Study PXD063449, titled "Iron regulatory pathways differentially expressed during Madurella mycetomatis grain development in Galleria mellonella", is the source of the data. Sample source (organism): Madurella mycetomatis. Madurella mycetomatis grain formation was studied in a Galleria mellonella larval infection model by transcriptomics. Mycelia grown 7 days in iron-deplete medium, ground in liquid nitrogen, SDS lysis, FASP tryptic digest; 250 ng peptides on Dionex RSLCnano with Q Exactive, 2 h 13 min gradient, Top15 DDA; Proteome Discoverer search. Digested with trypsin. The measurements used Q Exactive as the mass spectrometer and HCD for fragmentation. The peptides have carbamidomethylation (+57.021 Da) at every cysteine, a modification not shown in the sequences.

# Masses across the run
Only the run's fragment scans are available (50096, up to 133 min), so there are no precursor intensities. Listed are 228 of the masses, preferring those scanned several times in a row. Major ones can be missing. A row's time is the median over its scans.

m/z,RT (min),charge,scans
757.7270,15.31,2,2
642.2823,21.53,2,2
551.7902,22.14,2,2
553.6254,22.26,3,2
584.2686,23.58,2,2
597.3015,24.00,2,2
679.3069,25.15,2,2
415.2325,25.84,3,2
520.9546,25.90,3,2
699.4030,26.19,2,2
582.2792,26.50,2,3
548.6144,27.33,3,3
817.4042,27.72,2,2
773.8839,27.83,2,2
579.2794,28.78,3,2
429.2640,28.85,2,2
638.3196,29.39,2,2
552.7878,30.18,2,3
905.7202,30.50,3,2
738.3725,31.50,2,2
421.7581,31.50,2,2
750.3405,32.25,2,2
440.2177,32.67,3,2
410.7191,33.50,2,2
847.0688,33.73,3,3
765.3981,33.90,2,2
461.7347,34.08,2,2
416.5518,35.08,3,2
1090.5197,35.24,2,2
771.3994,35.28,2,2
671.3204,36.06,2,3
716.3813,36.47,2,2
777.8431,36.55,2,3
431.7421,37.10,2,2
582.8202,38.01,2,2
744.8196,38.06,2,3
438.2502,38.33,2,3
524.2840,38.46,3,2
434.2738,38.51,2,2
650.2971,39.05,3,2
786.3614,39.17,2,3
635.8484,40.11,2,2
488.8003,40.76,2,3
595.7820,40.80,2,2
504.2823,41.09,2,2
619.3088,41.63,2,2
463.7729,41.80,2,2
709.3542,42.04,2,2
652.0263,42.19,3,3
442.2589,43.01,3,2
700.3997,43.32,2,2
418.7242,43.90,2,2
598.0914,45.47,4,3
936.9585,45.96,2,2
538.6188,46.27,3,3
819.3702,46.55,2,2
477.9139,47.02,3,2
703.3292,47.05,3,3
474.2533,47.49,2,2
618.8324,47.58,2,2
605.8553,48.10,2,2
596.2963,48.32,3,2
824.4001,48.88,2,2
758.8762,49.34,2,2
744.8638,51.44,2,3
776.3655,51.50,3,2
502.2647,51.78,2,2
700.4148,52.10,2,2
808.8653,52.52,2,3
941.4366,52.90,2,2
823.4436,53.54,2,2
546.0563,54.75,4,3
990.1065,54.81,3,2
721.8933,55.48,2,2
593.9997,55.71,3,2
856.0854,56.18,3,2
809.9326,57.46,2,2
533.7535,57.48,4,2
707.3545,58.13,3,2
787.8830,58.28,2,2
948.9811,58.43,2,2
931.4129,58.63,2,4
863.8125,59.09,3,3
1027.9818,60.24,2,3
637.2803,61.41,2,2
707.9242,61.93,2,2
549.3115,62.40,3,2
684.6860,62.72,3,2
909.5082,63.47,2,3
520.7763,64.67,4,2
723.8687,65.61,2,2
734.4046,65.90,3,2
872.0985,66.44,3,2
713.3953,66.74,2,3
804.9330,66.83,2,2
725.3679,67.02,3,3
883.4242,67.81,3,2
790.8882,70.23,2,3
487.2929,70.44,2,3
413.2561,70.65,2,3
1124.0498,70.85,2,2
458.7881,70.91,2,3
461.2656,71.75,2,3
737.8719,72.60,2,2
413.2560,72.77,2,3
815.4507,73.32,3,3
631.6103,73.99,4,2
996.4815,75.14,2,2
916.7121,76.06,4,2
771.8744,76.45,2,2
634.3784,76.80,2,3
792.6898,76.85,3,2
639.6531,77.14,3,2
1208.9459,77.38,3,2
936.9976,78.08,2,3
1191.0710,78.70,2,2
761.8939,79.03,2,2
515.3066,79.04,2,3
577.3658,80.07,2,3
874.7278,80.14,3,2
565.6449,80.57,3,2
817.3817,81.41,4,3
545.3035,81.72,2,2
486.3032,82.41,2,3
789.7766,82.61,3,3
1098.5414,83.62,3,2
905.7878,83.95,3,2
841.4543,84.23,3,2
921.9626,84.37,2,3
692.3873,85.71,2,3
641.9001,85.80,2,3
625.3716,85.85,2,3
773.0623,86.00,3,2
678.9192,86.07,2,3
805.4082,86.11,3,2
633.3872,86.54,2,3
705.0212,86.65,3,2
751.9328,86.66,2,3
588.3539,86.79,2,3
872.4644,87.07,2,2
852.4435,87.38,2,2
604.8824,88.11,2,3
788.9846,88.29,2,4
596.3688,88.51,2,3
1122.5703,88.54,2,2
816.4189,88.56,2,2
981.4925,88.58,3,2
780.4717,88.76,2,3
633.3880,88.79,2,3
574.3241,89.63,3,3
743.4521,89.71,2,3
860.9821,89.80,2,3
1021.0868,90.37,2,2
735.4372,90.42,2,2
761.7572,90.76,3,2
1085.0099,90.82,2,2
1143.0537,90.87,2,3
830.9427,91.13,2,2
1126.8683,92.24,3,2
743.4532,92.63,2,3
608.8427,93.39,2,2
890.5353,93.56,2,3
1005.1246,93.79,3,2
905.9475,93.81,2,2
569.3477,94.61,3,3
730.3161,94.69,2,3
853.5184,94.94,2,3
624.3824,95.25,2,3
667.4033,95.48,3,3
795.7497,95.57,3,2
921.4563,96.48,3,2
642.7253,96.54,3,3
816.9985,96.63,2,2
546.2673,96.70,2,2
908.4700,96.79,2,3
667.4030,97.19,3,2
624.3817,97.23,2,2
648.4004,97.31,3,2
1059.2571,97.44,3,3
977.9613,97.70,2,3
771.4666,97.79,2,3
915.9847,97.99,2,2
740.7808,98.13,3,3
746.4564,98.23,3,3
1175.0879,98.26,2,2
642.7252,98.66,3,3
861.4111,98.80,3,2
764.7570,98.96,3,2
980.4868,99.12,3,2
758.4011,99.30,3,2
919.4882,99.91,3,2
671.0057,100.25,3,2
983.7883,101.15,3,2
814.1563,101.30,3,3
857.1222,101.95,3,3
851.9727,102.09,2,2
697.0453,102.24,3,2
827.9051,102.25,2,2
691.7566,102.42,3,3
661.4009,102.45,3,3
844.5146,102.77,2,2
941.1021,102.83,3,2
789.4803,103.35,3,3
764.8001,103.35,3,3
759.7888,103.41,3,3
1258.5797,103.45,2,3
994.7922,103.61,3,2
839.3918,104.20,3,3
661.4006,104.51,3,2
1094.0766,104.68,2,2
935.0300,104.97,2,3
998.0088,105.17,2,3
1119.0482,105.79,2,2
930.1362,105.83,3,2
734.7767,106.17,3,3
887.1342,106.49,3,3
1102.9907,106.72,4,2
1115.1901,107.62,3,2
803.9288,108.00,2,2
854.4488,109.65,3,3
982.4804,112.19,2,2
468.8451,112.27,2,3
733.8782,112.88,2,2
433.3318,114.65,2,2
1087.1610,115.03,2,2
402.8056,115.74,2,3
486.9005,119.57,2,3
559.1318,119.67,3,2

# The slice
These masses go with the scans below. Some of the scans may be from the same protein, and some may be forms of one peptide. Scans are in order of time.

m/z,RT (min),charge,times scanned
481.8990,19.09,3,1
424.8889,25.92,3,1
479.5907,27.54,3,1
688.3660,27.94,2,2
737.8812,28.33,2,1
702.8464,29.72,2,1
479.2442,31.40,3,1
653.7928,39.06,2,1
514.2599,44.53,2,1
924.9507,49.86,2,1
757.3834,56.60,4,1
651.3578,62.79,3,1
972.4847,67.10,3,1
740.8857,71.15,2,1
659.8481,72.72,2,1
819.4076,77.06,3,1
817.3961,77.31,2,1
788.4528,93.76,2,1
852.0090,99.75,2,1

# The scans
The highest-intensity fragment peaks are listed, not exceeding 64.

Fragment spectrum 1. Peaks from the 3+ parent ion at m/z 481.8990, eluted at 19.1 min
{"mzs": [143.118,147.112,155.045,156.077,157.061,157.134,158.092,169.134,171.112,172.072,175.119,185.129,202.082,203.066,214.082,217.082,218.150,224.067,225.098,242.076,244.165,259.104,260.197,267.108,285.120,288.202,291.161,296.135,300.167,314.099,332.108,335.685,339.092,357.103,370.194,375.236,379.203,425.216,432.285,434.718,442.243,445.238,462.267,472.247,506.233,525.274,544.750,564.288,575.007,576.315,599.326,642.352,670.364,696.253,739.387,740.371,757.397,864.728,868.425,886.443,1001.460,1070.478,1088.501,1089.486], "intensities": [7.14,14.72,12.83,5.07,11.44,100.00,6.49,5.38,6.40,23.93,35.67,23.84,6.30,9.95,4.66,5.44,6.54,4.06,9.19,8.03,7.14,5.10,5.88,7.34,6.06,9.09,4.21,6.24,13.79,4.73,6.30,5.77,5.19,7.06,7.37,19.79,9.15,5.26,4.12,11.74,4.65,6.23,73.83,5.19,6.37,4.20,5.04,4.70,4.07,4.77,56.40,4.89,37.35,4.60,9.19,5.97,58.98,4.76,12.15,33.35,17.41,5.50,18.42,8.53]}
Peptide call: ALGNSDESAHSSIR (99%)
Source protein: cysteine desulfurase (MMYC01_200598, A0A175WIY5)
Annotation:
m/z 143.118: LG-CO internal
m/z 157.134: a2
m/z 158.092: y1-NH3
m/z 171.112: LG internal
m/z 172.072: GN internal
m/z 175.119: y1
m/z 185.129: b2
m/z 202.082: NS internal
m/z 203.066: SD internal
m/z 217.082: ES internal
m/z 225.098: HS internal
m/z 259.104: GNS internal
m/z 288.202: y2
m/z 291.161: y5-H2O++
m/z 296.135: SAH internal
m/z 300.167: y5++
m/z 314.099: SDE-H2O internal
m/z 332.108: SDE internal
m/z 335.685: y6++
m/z 370.194: y7-H2O++
m/z 375.236: y3
m/z 379.203: y7++
m/z 425.216: b5-H2O
m/z 434.718: y8-H2O++
m/z 445.238: y4-NH3
m/z 462.267: y4
m/z 544.750: y10++
m/z 599.326: y5
m/z 670.364: y6
m/z 739.387: y7-H2O
m/z 740.371: y7-NH3
m/z 757.397: y7
m/z 868.425: y8-H2O
m/z 886.443: y8
m/z 1001.460: y9
m/z 1070.478: y10-H2O
m/z 1088.501: y10

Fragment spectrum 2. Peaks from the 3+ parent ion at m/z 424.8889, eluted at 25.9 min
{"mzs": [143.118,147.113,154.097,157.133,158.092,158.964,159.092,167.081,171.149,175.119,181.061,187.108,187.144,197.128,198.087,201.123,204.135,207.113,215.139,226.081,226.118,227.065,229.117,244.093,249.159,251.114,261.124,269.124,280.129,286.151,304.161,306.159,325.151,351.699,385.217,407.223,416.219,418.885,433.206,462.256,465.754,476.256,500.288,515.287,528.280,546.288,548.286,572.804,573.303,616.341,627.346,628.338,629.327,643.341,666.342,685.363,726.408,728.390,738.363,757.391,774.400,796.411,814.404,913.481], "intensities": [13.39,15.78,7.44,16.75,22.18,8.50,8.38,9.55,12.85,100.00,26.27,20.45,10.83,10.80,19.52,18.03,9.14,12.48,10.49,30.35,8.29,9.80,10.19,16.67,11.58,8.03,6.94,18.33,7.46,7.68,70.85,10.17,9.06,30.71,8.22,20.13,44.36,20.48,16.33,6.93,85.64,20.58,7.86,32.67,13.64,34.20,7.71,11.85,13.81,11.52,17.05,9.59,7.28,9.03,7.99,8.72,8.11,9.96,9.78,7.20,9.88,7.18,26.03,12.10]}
Peptide call: QDVVERLEER (99%)
Source protein: 60S ribosomal protein L16 (MMYC01_204415, A0A175W578)
Annotation:
m/z 158.092: y1-NH3
m/z 175.119: y1
m/z 201.123: VE-CO internal
m/z 226.081: b2-H2O
m/z 227.065: b2-NH3
m/z 229.117: VE internal
m/z 244.093: b2
m/z 286.151: y2-H2O
m/z 304.161: y2
m/z 325.151: b3-H2O
m/z 351.699: y5++
m/z 385.217: VER internal
m/z 416.219: y6++
m/z 418.885: parent-H2O+++
m/z 433.206: y3
m/z 465.754: y7++
m/z 515.287: y8++
m/z 528.280: y4-H2O
m/z 546.288: y4
m/z 572.804: y9++
m/z 573.303: y9++ isotope
m/z 685.363: y5-NH3
m/z 814.404: y6-NH3
m/z 913.481: y7-NH3

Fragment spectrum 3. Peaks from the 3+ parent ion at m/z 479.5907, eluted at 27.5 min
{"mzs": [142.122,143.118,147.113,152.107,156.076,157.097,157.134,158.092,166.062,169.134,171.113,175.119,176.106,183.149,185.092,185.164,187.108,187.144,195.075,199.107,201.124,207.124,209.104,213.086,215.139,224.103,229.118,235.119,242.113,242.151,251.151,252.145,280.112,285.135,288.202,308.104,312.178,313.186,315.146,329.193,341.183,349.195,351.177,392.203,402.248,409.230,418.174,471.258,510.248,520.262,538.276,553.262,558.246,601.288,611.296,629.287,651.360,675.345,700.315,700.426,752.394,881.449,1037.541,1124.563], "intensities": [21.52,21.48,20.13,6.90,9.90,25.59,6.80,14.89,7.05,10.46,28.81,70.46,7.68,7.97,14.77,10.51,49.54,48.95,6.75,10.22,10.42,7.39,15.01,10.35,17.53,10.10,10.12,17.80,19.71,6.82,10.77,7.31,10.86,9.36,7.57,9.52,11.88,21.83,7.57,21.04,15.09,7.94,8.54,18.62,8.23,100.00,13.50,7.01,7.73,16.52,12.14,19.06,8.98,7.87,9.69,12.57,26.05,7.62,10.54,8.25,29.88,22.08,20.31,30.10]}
Peptide call: ITPSGVETLEPHR via the M+1 peak (99%)
Source protein: Aminomethyltransferase (MMYC01_204364, A0A175W6D5)
Annotation:
m/z 157.097: GV internal
m/z 158.092: y1-NH3
m/z 171.113: TP-CO internal
m/z 175.119: y1
m/z 185.092: PS internal
m/z 187.144: a2
m/z 199.107: TP internal
m/z 201.124: VE-CO internal
m/z 207.124: PH-CO internal
m/z 215.139: b2
m/z 224.103: PSG-H2O internal
m/z 229.118: VE internal
m/z 235.119: PH internal
m/z 242.113: PSG internal
m/z 312.178: y2
m/z 341.183: PSGV internal
m/z 392.203: y3-NH3
m/z 409.230: y3
m/z 520.262: y4-H2O
m/z 538.276: y4
m/z 651.360: y5
m/z 881.449: y7
m/z 1037.541: y9

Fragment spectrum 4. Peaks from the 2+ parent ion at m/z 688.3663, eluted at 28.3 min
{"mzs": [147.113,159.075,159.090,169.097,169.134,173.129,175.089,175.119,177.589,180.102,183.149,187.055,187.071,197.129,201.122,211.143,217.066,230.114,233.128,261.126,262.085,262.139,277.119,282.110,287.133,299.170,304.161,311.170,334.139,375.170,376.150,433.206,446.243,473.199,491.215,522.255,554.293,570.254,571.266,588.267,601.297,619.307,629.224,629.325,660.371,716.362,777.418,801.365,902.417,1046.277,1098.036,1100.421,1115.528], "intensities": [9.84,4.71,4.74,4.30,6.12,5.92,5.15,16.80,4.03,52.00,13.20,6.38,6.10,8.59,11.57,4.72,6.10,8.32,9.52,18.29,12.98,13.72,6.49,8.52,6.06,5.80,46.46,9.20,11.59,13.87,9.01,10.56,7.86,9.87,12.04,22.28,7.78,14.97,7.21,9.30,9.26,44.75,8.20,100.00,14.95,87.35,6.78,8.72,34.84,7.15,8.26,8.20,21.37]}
Peptide call: KVFEGVPPPYDK (85%); other (15%)
Source protein: 60S ribosomal protein L16 (MMYC01_204415, A0A175W578)
Annotation:
m/z 147.113: y1
m/z 211.143: b2-NH3
m/z 262.139: y2
m/z 334.139: FEG internal
m/z 376.150: PYD internal
m/z 433.206: VFEG internal
m/z 473.199: PPYD internal
m/z 522.255: y4
m/z 570.254: PPPYD internal
m/z 601.297: y5-H2O
m/z 619.307: y5
m/z 660.371: b6
m/z 716.362: y6

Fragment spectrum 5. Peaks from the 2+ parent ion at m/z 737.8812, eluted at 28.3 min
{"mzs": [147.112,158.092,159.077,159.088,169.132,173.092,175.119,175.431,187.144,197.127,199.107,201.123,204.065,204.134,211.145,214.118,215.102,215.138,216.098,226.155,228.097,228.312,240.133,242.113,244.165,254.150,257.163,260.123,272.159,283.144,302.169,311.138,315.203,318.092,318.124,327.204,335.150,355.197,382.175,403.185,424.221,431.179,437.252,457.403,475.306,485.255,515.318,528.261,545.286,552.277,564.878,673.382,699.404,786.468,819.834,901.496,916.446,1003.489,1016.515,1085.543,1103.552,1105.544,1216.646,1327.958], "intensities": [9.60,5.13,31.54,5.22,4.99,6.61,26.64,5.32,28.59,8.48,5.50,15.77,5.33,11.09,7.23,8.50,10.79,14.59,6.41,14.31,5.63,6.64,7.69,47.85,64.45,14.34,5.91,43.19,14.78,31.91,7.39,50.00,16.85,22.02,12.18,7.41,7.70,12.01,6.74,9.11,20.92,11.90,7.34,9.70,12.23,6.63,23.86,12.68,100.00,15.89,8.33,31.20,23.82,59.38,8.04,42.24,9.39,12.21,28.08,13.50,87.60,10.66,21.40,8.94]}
Peptide call: LGTVTSGCPSPTLGK (85%); other (15%)
Source protein: Aminomethyltransferase (MMYC01_204364, A0A175W6D5)
Annotation:
m/z 147.112: y1
m/z 204.134: y2
m/z 244.165: a3
m/z 254.150: b3-H2O
m/z 272.159: b3
m/z 515.318: y5
m/z 699.404: y7
m/z 916.446: y9
m/z 1003.489: y10

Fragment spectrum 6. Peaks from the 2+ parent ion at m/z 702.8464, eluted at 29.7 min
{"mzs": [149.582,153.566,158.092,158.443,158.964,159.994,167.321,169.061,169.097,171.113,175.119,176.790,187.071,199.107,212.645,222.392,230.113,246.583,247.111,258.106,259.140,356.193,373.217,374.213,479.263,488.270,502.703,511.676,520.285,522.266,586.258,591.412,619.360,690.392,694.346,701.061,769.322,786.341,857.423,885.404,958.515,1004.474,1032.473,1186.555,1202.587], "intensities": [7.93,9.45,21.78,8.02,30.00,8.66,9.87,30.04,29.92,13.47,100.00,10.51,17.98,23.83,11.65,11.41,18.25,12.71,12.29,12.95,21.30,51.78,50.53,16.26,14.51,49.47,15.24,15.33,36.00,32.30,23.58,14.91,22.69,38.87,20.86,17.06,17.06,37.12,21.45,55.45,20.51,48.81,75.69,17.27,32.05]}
Peptide call: [+42.0106]-SGAGDREAVFPTR (99%)
Source protein: V-type proton ATPase subunit D (MMYC01_205232, A0A175W099)
Annotation:
m/z 158.092: y1-NH3
m/z 169.061: b2-H2O
m/z 171.113: AV internal
m/z 175.119: y1
m/z 187.071: b2
m/z 199.107: PT internal
m/z 230.113: a3
m/z 258.106: b3
m/z 259.140: y2-NH3
m/z 356.193: y3-NH3
m/z 373.217: y3
m/z 479.263: y8-H2O++
m/z 488.270: y8++
m/z 520.285: y4
m/z 586.258: b6
m/z 619.360: y5
m/z 690.392: y6
m/z 694.346: parent-NH3++
m/z 769.322: b8-NH3
m/z 786.341: b8
m/z 885.404: b9
m/z 958.515: y8-NH3
m/z 1004.474: a10
m/z 1032.473: b10

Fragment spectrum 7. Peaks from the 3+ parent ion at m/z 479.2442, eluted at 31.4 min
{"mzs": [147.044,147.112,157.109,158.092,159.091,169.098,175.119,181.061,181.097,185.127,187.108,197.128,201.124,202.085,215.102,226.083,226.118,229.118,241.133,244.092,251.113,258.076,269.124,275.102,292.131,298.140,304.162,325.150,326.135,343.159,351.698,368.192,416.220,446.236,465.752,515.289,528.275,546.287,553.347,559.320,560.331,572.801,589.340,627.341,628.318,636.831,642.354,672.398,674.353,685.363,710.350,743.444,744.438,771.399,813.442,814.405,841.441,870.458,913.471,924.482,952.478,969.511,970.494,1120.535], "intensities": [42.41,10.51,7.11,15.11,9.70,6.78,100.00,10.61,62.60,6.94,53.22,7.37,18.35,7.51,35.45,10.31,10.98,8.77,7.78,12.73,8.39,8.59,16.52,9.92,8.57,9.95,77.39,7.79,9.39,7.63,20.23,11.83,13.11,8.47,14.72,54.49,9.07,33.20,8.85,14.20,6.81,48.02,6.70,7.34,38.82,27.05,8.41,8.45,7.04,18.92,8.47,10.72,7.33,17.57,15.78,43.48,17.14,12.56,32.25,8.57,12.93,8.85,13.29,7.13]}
Compared with scan 2, the neutral mass is about 163.07 Da heavier. Shared peaks include that scan's y1, y2, y4, y5++, y6++, y7++, y8++ and y9++.
Peptide call: YQDVVERLEER (99%)
Source protein: 60S ribosomal protein L16 (MMYC01_204415, A0A175W578)
Annotation:
m/z 157.109: y1-H2O
m/z 158.092: y1-NH3
m/z 175.119: y1
m/z 187.108: DV-CO internal
m/z 201.124: VE-CO internal
m/z 215.102: DV internal
m/z 229.118: VE internal
m/z 244.092: QD internal
m/z 275.102: b2-NH3
m/z 292.131: b2
m/z 304.162: y2
m/z 343.159: QDV internal
m/z 351.698: y5++
m/z 416.220: y6++
m/z 465.752: y7++
m/z 515.289: y8++
m/z 528.275: y4-H2O
m/z 546.287: y4
m/z 572.801: y9++
m/z 628.318: y10-NH3++
m/z 636.831: y10++
m/z 685.363: y5-NH3
m/z 814.405: y6-NH3
m/z 913.471: y7-NH3

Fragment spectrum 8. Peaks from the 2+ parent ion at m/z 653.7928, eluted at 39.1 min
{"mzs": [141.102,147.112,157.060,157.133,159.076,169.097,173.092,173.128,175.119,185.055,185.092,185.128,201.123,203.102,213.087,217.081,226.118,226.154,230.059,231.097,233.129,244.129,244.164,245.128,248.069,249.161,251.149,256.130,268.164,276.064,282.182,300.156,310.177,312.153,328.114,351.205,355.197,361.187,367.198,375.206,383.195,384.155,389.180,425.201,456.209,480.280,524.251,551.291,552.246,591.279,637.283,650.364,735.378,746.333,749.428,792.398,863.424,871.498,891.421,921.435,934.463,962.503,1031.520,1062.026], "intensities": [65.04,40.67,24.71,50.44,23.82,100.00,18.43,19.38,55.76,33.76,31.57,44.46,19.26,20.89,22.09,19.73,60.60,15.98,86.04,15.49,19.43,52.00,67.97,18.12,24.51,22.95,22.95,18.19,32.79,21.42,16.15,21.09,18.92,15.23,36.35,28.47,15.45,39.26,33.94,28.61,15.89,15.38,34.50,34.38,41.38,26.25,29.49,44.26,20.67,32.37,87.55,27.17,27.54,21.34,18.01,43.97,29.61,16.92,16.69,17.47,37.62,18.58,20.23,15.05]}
Peptide call: CDPAGYYIGYK (90%)
Source protein: Putative proteasome subunit alpha type-1 (MMYC01_205600, A0A175W096)
Annotation:
m/z 147.112: y1
m/z 248.069: a2
m/z 276.064: b2
m/z 310.177: y2
m/z 367.198: y3
m/z 480.280: y4
m/z 863.424: y7
m/z 934.463: y8
m/z 1031.520: y9

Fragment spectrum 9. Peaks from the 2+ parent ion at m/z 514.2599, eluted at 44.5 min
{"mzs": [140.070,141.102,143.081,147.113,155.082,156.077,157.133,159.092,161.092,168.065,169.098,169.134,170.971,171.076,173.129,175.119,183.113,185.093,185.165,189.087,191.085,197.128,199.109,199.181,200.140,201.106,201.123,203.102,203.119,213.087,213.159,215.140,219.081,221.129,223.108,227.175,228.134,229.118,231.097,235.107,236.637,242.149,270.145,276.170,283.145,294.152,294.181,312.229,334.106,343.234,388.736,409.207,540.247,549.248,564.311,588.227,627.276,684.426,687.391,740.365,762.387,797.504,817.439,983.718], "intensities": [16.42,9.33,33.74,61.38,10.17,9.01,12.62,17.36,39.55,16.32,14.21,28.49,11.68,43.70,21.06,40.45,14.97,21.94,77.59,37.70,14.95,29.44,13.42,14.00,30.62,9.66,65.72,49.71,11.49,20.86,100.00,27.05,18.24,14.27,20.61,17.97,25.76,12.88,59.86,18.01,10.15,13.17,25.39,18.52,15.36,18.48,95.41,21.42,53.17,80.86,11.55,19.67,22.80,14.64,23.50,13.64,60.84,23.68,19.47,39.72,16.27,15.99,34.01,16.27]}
Peptide call: STVLSMDFK (99%)
Source protein: Putative proteasome subunit alpha type-1 (MMYC01_205600, A0A175W096)
Annotation:
m/z 147.113: y1
m/z 161.092: a2
m/z 171.076: b2-H2O
m/z 189.087: b2
m/z 270.145: b3-H2O
m/z 276.170: y2-H2O
m/z 294.181: y2
m/z 334.106: SMD internal
m/z 409.207: y3
m/z 540.247: y4
m/z 627.276: y5
m/z 740.365: y6

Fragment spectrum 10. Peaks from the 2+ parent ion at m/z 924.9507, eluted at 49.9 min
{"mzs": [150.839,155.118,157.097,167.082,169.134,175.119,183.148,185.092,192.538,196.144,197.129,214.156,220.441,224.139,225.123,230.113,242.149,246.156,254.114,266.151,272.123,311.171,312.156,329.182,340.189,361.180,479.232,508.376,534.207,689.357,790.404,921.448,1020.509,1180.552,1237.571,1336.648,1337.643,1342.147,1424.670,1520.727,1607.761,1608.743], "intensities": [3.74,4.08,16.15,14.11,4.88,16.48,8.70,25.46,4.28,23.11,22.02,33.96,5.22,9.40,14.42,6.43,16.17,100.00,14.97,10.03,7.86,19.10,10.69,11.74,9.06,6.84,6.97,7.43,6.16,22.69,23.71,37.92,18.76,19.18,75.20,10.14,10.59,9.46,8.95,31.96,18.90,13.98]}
Peptide call: QISPSVGCVMTGSIADAR (99%)
Source protein: Putative proteasome subunit alpha type-1 (MMYC01_205600, A0A175W096)
Annotation:
m/z 157.097: VG internal
m/z 167.082: SP-H2O internal
m/z 175.119: y1
m/z 185.092: SP internal
m/z 214.156: a2
m/z 224.139: b2-H2O
m/z 225.123: b2-NH3
m/z 242.149: b2
m/z 246.156: y2
m/z 254.114: SPS-H2O internal
m/z 272.123: SPS internal
m/z 311.171: b3-H2O
m/z 312.156: b3-NH3
m/z 329.182: b3
m/z 361.180: y3
m/z 689.357: y7
m/z 790.404: y8
m/z 921.448: y9
m/z 1020.509: y10
m/z 1180.552: y11
m/z 1237.571: y12
m/z 1336.648: y13
m/z 1337.643: y13 isotope
m/z 1520.727: y15
m/z 1607.761: y16

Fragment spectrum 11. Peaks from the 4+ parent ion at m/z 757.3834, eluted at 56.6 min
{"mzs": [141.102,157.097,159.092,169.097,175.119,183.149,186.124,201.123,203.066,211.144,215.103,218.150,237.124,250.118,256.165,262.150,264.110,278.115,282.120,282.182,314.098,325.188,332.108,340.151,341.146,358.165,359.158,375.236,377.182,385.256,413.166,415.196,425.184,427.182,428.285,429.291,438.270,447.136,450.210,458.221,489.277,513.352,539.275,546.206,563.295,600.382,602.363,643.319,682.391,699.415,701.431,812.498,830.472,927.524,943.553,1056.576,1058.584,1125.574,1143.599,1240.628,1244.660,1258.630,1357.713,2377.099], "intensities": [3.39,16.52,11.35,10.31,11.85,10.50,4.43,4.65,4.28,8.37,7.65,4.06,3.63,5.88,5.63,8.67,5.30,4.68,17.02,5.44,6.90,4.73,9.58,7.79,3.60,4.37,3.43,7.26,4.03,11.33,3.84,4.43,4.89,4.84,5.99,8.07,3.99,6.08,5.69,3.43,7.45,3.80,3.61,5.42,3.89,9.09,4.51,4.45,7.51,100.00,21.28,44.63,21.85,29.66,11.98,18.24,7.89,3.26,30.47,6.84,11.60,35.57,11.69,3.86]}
Peptide call: no confident match

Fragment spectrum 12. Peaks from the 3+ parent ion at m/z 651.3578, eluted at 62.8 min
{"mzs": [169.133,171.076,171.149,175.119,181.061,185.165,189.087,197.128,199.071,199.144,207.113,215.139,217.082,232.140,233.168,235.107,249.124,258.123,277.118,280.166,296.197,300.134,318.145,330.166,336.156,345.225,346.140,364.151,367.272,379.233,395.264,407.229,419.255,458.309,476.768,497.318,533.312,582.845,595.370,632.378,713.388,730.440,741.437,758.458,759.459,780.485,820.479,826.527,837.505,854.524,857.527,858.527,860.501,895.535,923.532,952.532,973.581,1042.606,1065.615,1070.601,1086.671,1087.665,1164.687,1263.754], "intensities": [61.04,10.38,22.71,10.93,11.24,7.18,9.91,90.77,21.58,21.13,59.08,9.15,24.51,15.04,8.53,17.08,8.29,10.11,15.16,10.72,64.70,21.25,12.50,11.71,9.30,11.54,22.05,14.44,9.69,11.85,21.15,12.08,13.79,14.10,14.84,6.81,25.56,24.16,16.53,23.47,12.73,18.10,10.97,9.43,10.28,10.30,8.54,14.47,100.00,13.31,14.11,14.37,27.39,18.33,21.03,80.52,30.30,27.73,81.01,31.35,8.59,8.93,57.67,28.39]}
Peptide call: [+42.0106]-SSFEPVVVIDGKGHLLGR (99%)
Source protein: 60S ribosomal protein L16 (MMYC01_204415, A0A175W578)
Annotation:
m/z 169.133: PV-CO internal
m/z 171.149: VV-CO internal
m/z 175.119: y1
m/z 189.087: a2
m/z 197.128: PV internal
m/z 199.071: b2-H2O
m/z 199.144: VV internal
m/z 207.113: SF-CO internal
m/z 217.082: b2
m/z 232.140: y2
m/z 235.107: SF internal
m/z 249.124: FE-CO internal
m/z 277.118: FE internal
m/z 296.197: PVV internal
m/z 336.156: a3
m/z 345.225: y3
m/z 346.140: b3-H2O
m/z 364.151: b3
m/z 395.264: PVVV internal
m/z 419.255: y8++
m/z 458.309: y4
m/z 476.768: y9++
m/z 533.312: y10++
m/z 582.845: y11++
m/z 595.370: y5
m/z 632.378: y12++
m/z 730.440: y14++
m/z 780.485: y7
m/z 820.479: y8-NH3
m/z 837.505: y8
m/z 952.532: y9
m/z 1065.615: y10
m/z 1164.687: y11
m/z 1263.754: y12

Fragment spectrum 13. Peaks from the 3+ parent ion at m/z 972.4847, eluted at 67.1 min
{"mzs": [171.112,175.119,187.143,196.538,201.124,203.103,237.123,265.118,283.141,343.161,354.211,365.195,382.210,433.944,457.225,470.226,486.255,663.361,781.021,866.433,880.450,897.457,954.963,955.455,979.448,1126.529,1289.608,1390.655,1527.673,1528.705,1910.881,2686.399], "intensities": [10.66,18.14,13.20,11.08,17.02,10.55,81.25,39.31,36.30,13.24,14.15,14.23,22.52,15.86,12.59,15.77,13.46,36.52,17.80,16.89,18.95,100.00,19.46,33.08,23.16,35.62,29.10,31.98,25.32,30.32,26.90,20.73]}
Peptide call: TYISENALLPGQVHTYFGGSDQNVFR via the M+2 peak (85%); other (15%)
Source protein: Rhomboid protein 2 (MMYC01_203992, A0A175W3L3)
Annotation:
m/z 175.119: y1
m/z 201.124: IS internal
m/z 237.123: a2
m/z 265.118: b2
m/z 283.141: PGQ internal
m/z 365.195: QVH internal
m/z 382.210: PGQV internal
m/z 663.361: y5
m/z 954.963: y17++
m/z 979.448: y9
m/z 1126.529: y10
m/z 1289.608: y11
m/z 1390.655: y12
m/z 1527.673: y13

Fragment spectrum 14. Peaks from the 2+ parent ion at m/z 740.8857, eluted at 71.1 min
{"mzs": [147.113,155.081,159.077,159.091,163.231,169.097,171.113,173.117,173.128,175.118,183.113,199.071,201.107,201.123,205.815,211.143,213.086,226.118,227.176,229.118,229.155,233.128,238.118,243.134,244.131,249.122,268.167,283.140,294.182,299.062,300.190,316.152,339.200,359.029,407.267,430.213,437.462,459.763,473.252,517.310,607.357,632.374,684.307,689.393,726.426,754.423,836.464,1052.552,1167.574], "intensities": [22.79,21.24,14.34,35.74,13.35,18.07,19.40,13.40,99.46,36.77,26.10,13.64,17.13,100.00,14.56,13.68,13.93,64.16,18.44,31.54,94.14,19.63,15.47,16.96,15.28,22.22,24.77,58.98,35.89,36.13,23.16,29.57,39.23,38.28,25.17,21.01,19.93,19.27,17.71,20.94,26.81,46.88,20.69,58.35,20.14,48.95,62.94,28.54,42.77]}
Peptide call: ISLDSEFGPQLFK (99%)
Source protein: Putative proteasome subunit alpha type-1 (MMYC01_205600, A0A175W096)
Annotation:
m/z 147.113: y1
m/z 173.128: a2
m/z 183.113: b2-H2O
m/z 201.123: b2
m/z 283.140: GPQ internal
m/z 294.182: y2
m/z 316.152: SLD internal
m/z 407.267: y3
m/z 517.310: y4-H2O
m/z 632.374: y5
m/z 689.393: y6
m/z 836.464: y7
m/z 1052.552: y9
m/z 1167.574: y10

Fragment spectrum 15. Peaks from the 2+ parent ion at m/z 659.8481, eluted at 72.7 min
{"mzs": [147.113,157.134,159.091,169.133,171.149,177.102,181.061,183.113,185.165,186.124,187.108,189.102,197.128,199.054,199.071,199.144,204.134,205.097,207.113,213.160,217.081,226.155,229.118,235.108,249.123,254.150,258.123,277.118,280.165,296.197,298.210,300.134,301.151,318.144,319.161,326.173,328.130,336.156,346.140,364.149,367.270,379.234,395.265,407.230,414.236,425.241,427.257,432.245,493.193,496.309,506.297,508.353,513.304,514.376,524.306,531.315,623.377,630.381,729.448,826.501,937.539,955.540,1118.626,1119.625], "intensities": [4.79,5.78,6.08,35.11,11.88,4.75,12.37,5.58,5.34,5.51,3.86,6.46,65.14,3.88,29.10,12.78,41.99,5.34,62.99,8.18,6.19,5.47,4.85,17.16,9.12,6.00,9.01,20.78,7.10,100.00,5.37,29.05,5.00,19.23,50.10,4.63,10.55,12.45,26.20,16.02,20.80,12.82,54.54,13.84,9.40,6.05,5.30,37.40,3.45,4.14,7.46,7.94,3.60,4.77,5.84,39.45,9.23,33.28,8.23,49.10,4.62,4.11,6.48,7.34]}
Against scan 12, the neutral mass is about 633.37 Da lighter. The peaks in common include that scan's b2 and b3. Shifted by that mass: that scan's y7 to 147.113 (y1 here), y8 to 204.134 (y2 here), y9 to 319.161 (y3 here), y10 to 432.245 (y4 here), y11 to 531.315 (y5 here).
Peptide call: [+42.0106]-SSFEPVVVIDGK (99%)
Source protein: 60S ribosomal protein L16 (MMYC01_204415, A0A175W578)
Annotation:
m/z 147.113: y1
m/z 186.124: y2-H2O
m/z 187.108: y2-NH3
m/z 199.071: b2-H2O
m/z 204.134: y2
m/z 217.081: b2
m/z 296.197: PVV internal
m/z 298.210: VVV internal
m/z 301.151: y3-H2O
m/z 319.161: y3
m/z 326.173: EPV internal
m/z 336.156: a3
m/z 346.140: b3-H2O
m/z 364.149: b3
m/z 395.265: PVVV internal
m/z 414.236: y4-H2O
m/z 425.241: EPVV internal
m/z 427.257: VVID internal
m/z 432.245: y4
m/z 493.193: b4
m/z 508.353: PVVVI internal
m/z 513.304: y5-H2O
m/z 531.315: y5
m/z 623.377: PVVVID internal
m/z 630.381: y6
m/z 729.448: y7
m/z 826.501: y8
m/z 937.539: y9-H2O
m/z 955.540: y9

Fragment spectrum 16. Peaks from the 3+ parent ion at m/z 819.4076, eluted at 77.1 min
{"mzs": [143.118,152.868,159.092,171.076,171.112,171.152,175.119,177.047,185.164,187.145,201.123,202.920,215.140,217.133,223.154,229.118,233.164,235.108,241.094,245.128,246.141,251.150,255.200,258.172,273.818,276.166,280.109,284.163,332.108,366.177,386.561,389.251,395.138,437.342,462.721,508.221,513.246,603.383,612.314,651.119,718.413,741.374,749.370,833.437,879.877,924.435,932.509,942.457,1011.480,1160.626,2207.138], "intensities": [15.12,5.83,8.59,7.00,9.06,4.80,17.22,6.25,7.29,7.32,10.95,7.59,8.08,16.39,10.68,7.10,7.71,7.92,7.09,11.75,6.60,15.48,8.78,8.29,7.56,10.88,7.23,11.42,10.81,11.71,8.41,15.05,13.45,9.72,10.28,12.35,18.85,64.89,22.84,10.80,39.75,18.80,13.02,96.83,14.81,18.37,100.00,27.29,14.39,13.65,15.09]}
Peptide call: STLSCFLQTDGSGGIVDDTIITR (90%)
Source protein: Aminomethyltransferase (MMYC01_204364, A0A175W6D5)
Annotation:
m/z 143.118: GI-CO internal
m/z 171.076: b2-H2O
m/z 171.112: GI internal
m/z 175.119: y1
m/z 187.145: TL-CO internal
m/z 201.123: LS internal
m/z 215.140: TL internal
m/z 276.166: y2
m/z 284.163: b3-H2O
m/z 332.108: DDT internal
m/z 389.251: y3
m/z 395.138: SCF internal
m/z 508.221: LSCF internal
m/z 603.383: y5
m/z 718.413: y6
m/z 833.437: y7
m/z 932.509: y8

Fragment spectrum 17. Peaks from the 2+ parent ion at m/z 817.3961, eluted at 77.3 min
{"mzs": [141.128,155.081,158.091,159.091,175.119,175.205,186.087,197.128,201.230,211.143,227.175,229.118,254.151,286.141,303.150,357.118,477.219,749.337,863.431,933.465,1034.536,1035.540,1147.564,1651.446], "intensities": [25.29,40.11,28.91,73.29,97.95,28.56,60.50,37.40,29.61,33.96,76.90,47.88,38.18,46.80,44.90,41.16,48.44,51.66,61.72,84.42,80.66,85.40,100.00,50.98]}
Peptide call: GQMGIDVALQEMWR (85%); other (15%)
Source protein: Rhomboid protein 2 (MMYC01_203992, A0A175W3L3)
Annotation:
m/z 158.091: a2
m/z 159.091: immonium W
m/z 175.119: y1
m/z 186.087: b2
m/z 229.118: ID internal
m/z 286.141: GID internal
m/z 357.118: b4-NH3
m/z 749.337: y5
m/z 933.465: y7
m/z 1147.564: y9

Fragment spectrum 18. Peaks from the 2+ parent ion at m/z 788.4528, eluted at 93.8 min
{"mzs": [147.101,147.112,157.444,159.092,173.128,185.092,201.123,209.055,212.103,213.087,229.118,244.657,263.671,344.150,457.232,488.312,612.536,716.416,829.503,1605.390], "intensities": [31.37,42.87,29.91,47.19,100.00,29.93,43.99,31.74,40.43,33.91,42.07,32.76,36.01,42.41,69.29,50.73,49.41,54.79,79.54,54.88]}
Peptide call: SLQTAFVILDEVIK (90%)
Source protein: V-type proton ATPase subunit D (MMYC01_205232, A0A175W099)
Annotation:
m/z 147.112: y1
m/z 173.128: a2
m/z 201.123: b2
m/z 716.416: y6
m/z 829.503: y7

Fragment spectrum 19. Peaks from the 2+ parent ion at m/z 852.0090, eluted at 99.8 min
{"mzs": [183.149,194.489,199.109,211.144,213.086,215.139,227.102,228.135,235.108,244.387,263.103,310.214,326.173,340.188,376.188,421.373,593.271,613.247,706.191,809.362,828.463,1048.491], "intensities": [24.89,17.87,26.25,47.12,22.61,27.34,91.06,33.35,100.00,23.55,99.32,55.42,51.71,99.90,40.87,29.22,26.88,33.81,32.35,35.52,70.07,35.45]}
Peptide call: IPELPLVIPDIVWAK (60%); other (40%)
Source protein: ABC1 family protein MCP2 (MMYC01_203150, A0A175W1W9), if the peptide is right
Annotation:
m/z 183.149: a2
m/z 211.144: b2
m/z 310.214: PLV internal
m/z 326.173: IPD internal
m/z 340.188: b3
m/z 828.463: y7

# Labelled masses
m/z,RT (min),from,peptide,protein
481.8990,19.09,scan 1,ALGNSDESAHSSIR,cysteine desulfurase (A0A175WIY5)
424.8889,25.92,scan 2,QDVVERLEER,60S ribosomal protein L16 (A0A175W578)
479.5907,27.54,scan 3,ITPSGVETLEPHR via the M+1 peak,Aminomethyltransferase (A0A175W6D5)
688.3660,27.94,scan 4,KVFEGVPPPYDK,60S ribosomal protein L16 (A0A175W578)
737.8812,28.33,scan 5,LGTVTSGCPSPTLGK,Aminomethyltransferase (A0A175W6D5)
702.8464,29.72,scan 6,[+42.0106]-SGAGDREAVFPTR,V-type proton ATPase subunit D (A0A175W099)
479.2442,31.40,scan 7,YQDVVERLEER,60S ribosomal protein L16 (A0A175W578)
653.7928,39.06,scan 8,CDPAGYYIGYK,Putative proteasome subunit alpha type-1 (A0A175W096)
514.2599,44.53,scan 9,STVLSMDFK,Putative proteasome subunit alpha type-1 (A0A175W096)
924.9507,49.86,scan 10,QISPSVGCVMTGSIADAR,Putative proteasome subunit alpha type-1 (A0A175W096)
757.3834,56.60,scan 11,unknown,-
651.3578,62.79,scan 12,[+42.0106]-SSFEPVVVIDGKGHLLGR,60S ribosomal protein L16 (A0A175W578)
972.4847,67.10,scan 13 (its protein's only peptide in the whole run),TYISENALLPGQVHTYFGGSDQNVFR via the M+2 peak,Rhomboid protein 2 (A0A175W3L3) (rests on one peptide)
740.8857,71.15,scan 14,ISLDSEFGPQLFK,Putative proteasome subunit alpha type-1 (A0A175W096)
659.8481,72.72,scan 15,[+42.0106]-SSFEPVVVIDGK,60S ribosomal protein L16 (A0A175W578)
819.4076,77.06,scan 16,STLSCFLQTDGSGGIVDDTIITR,Aminomethyltransferase (A0A175W6D5)
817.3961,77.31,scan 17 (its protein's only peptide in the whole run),GQMGIDVALQEMWR,Rhomboid protein 2 (A0A175W3L3) (rests on one peptide)
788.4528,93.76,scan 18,SLQTAFVILDEVIK,V-type proton ATPase subunit D (A0A175W099)
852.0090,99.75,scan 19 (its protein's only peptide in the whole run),IPELPLVIPDIVWAK (uncertain),"ABC1 family protein MCP2 (A0A175W1W9), if the peptide is right (rests on one peptide)"

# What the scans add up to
- Scans 2, 4, 7, 12 and 15: 5 peptides of 60S ribosomal protein L16 (MMYC01_204415, A0A175W578). These scans cover residues 2-19, 105-116 and 151-161 of its 202 residues.
- Scans 3, 5 and 16: 3 peptides of Aminomethyltransferase (MMYC01_204364, A0A175W6D5). These scans cover residues 148-183 and 424-438 of its 487 residues.
- Scans 6 and 18: 2 peptides of V-type proton ATPase subunit D (MMYC01_205232, A0A175W099). These scans cover residues 2-14 and 138-151 of its 244 residues.
- Scans 8, 9, 10 and 14: 4 peptides of Putative proteasome subunit alpha type-1 (MMYC01_205600, A0A175W096). These scans cover residues 69-86, 139-162 and 203-211 of its 254 residues.
- Scans 13 and 17: 2 peptides of Rhomboid protein 2 (MMYC01_203992, A0A175W3L3). These scans cover residues 324-349 and 534-547 of its 886 residues.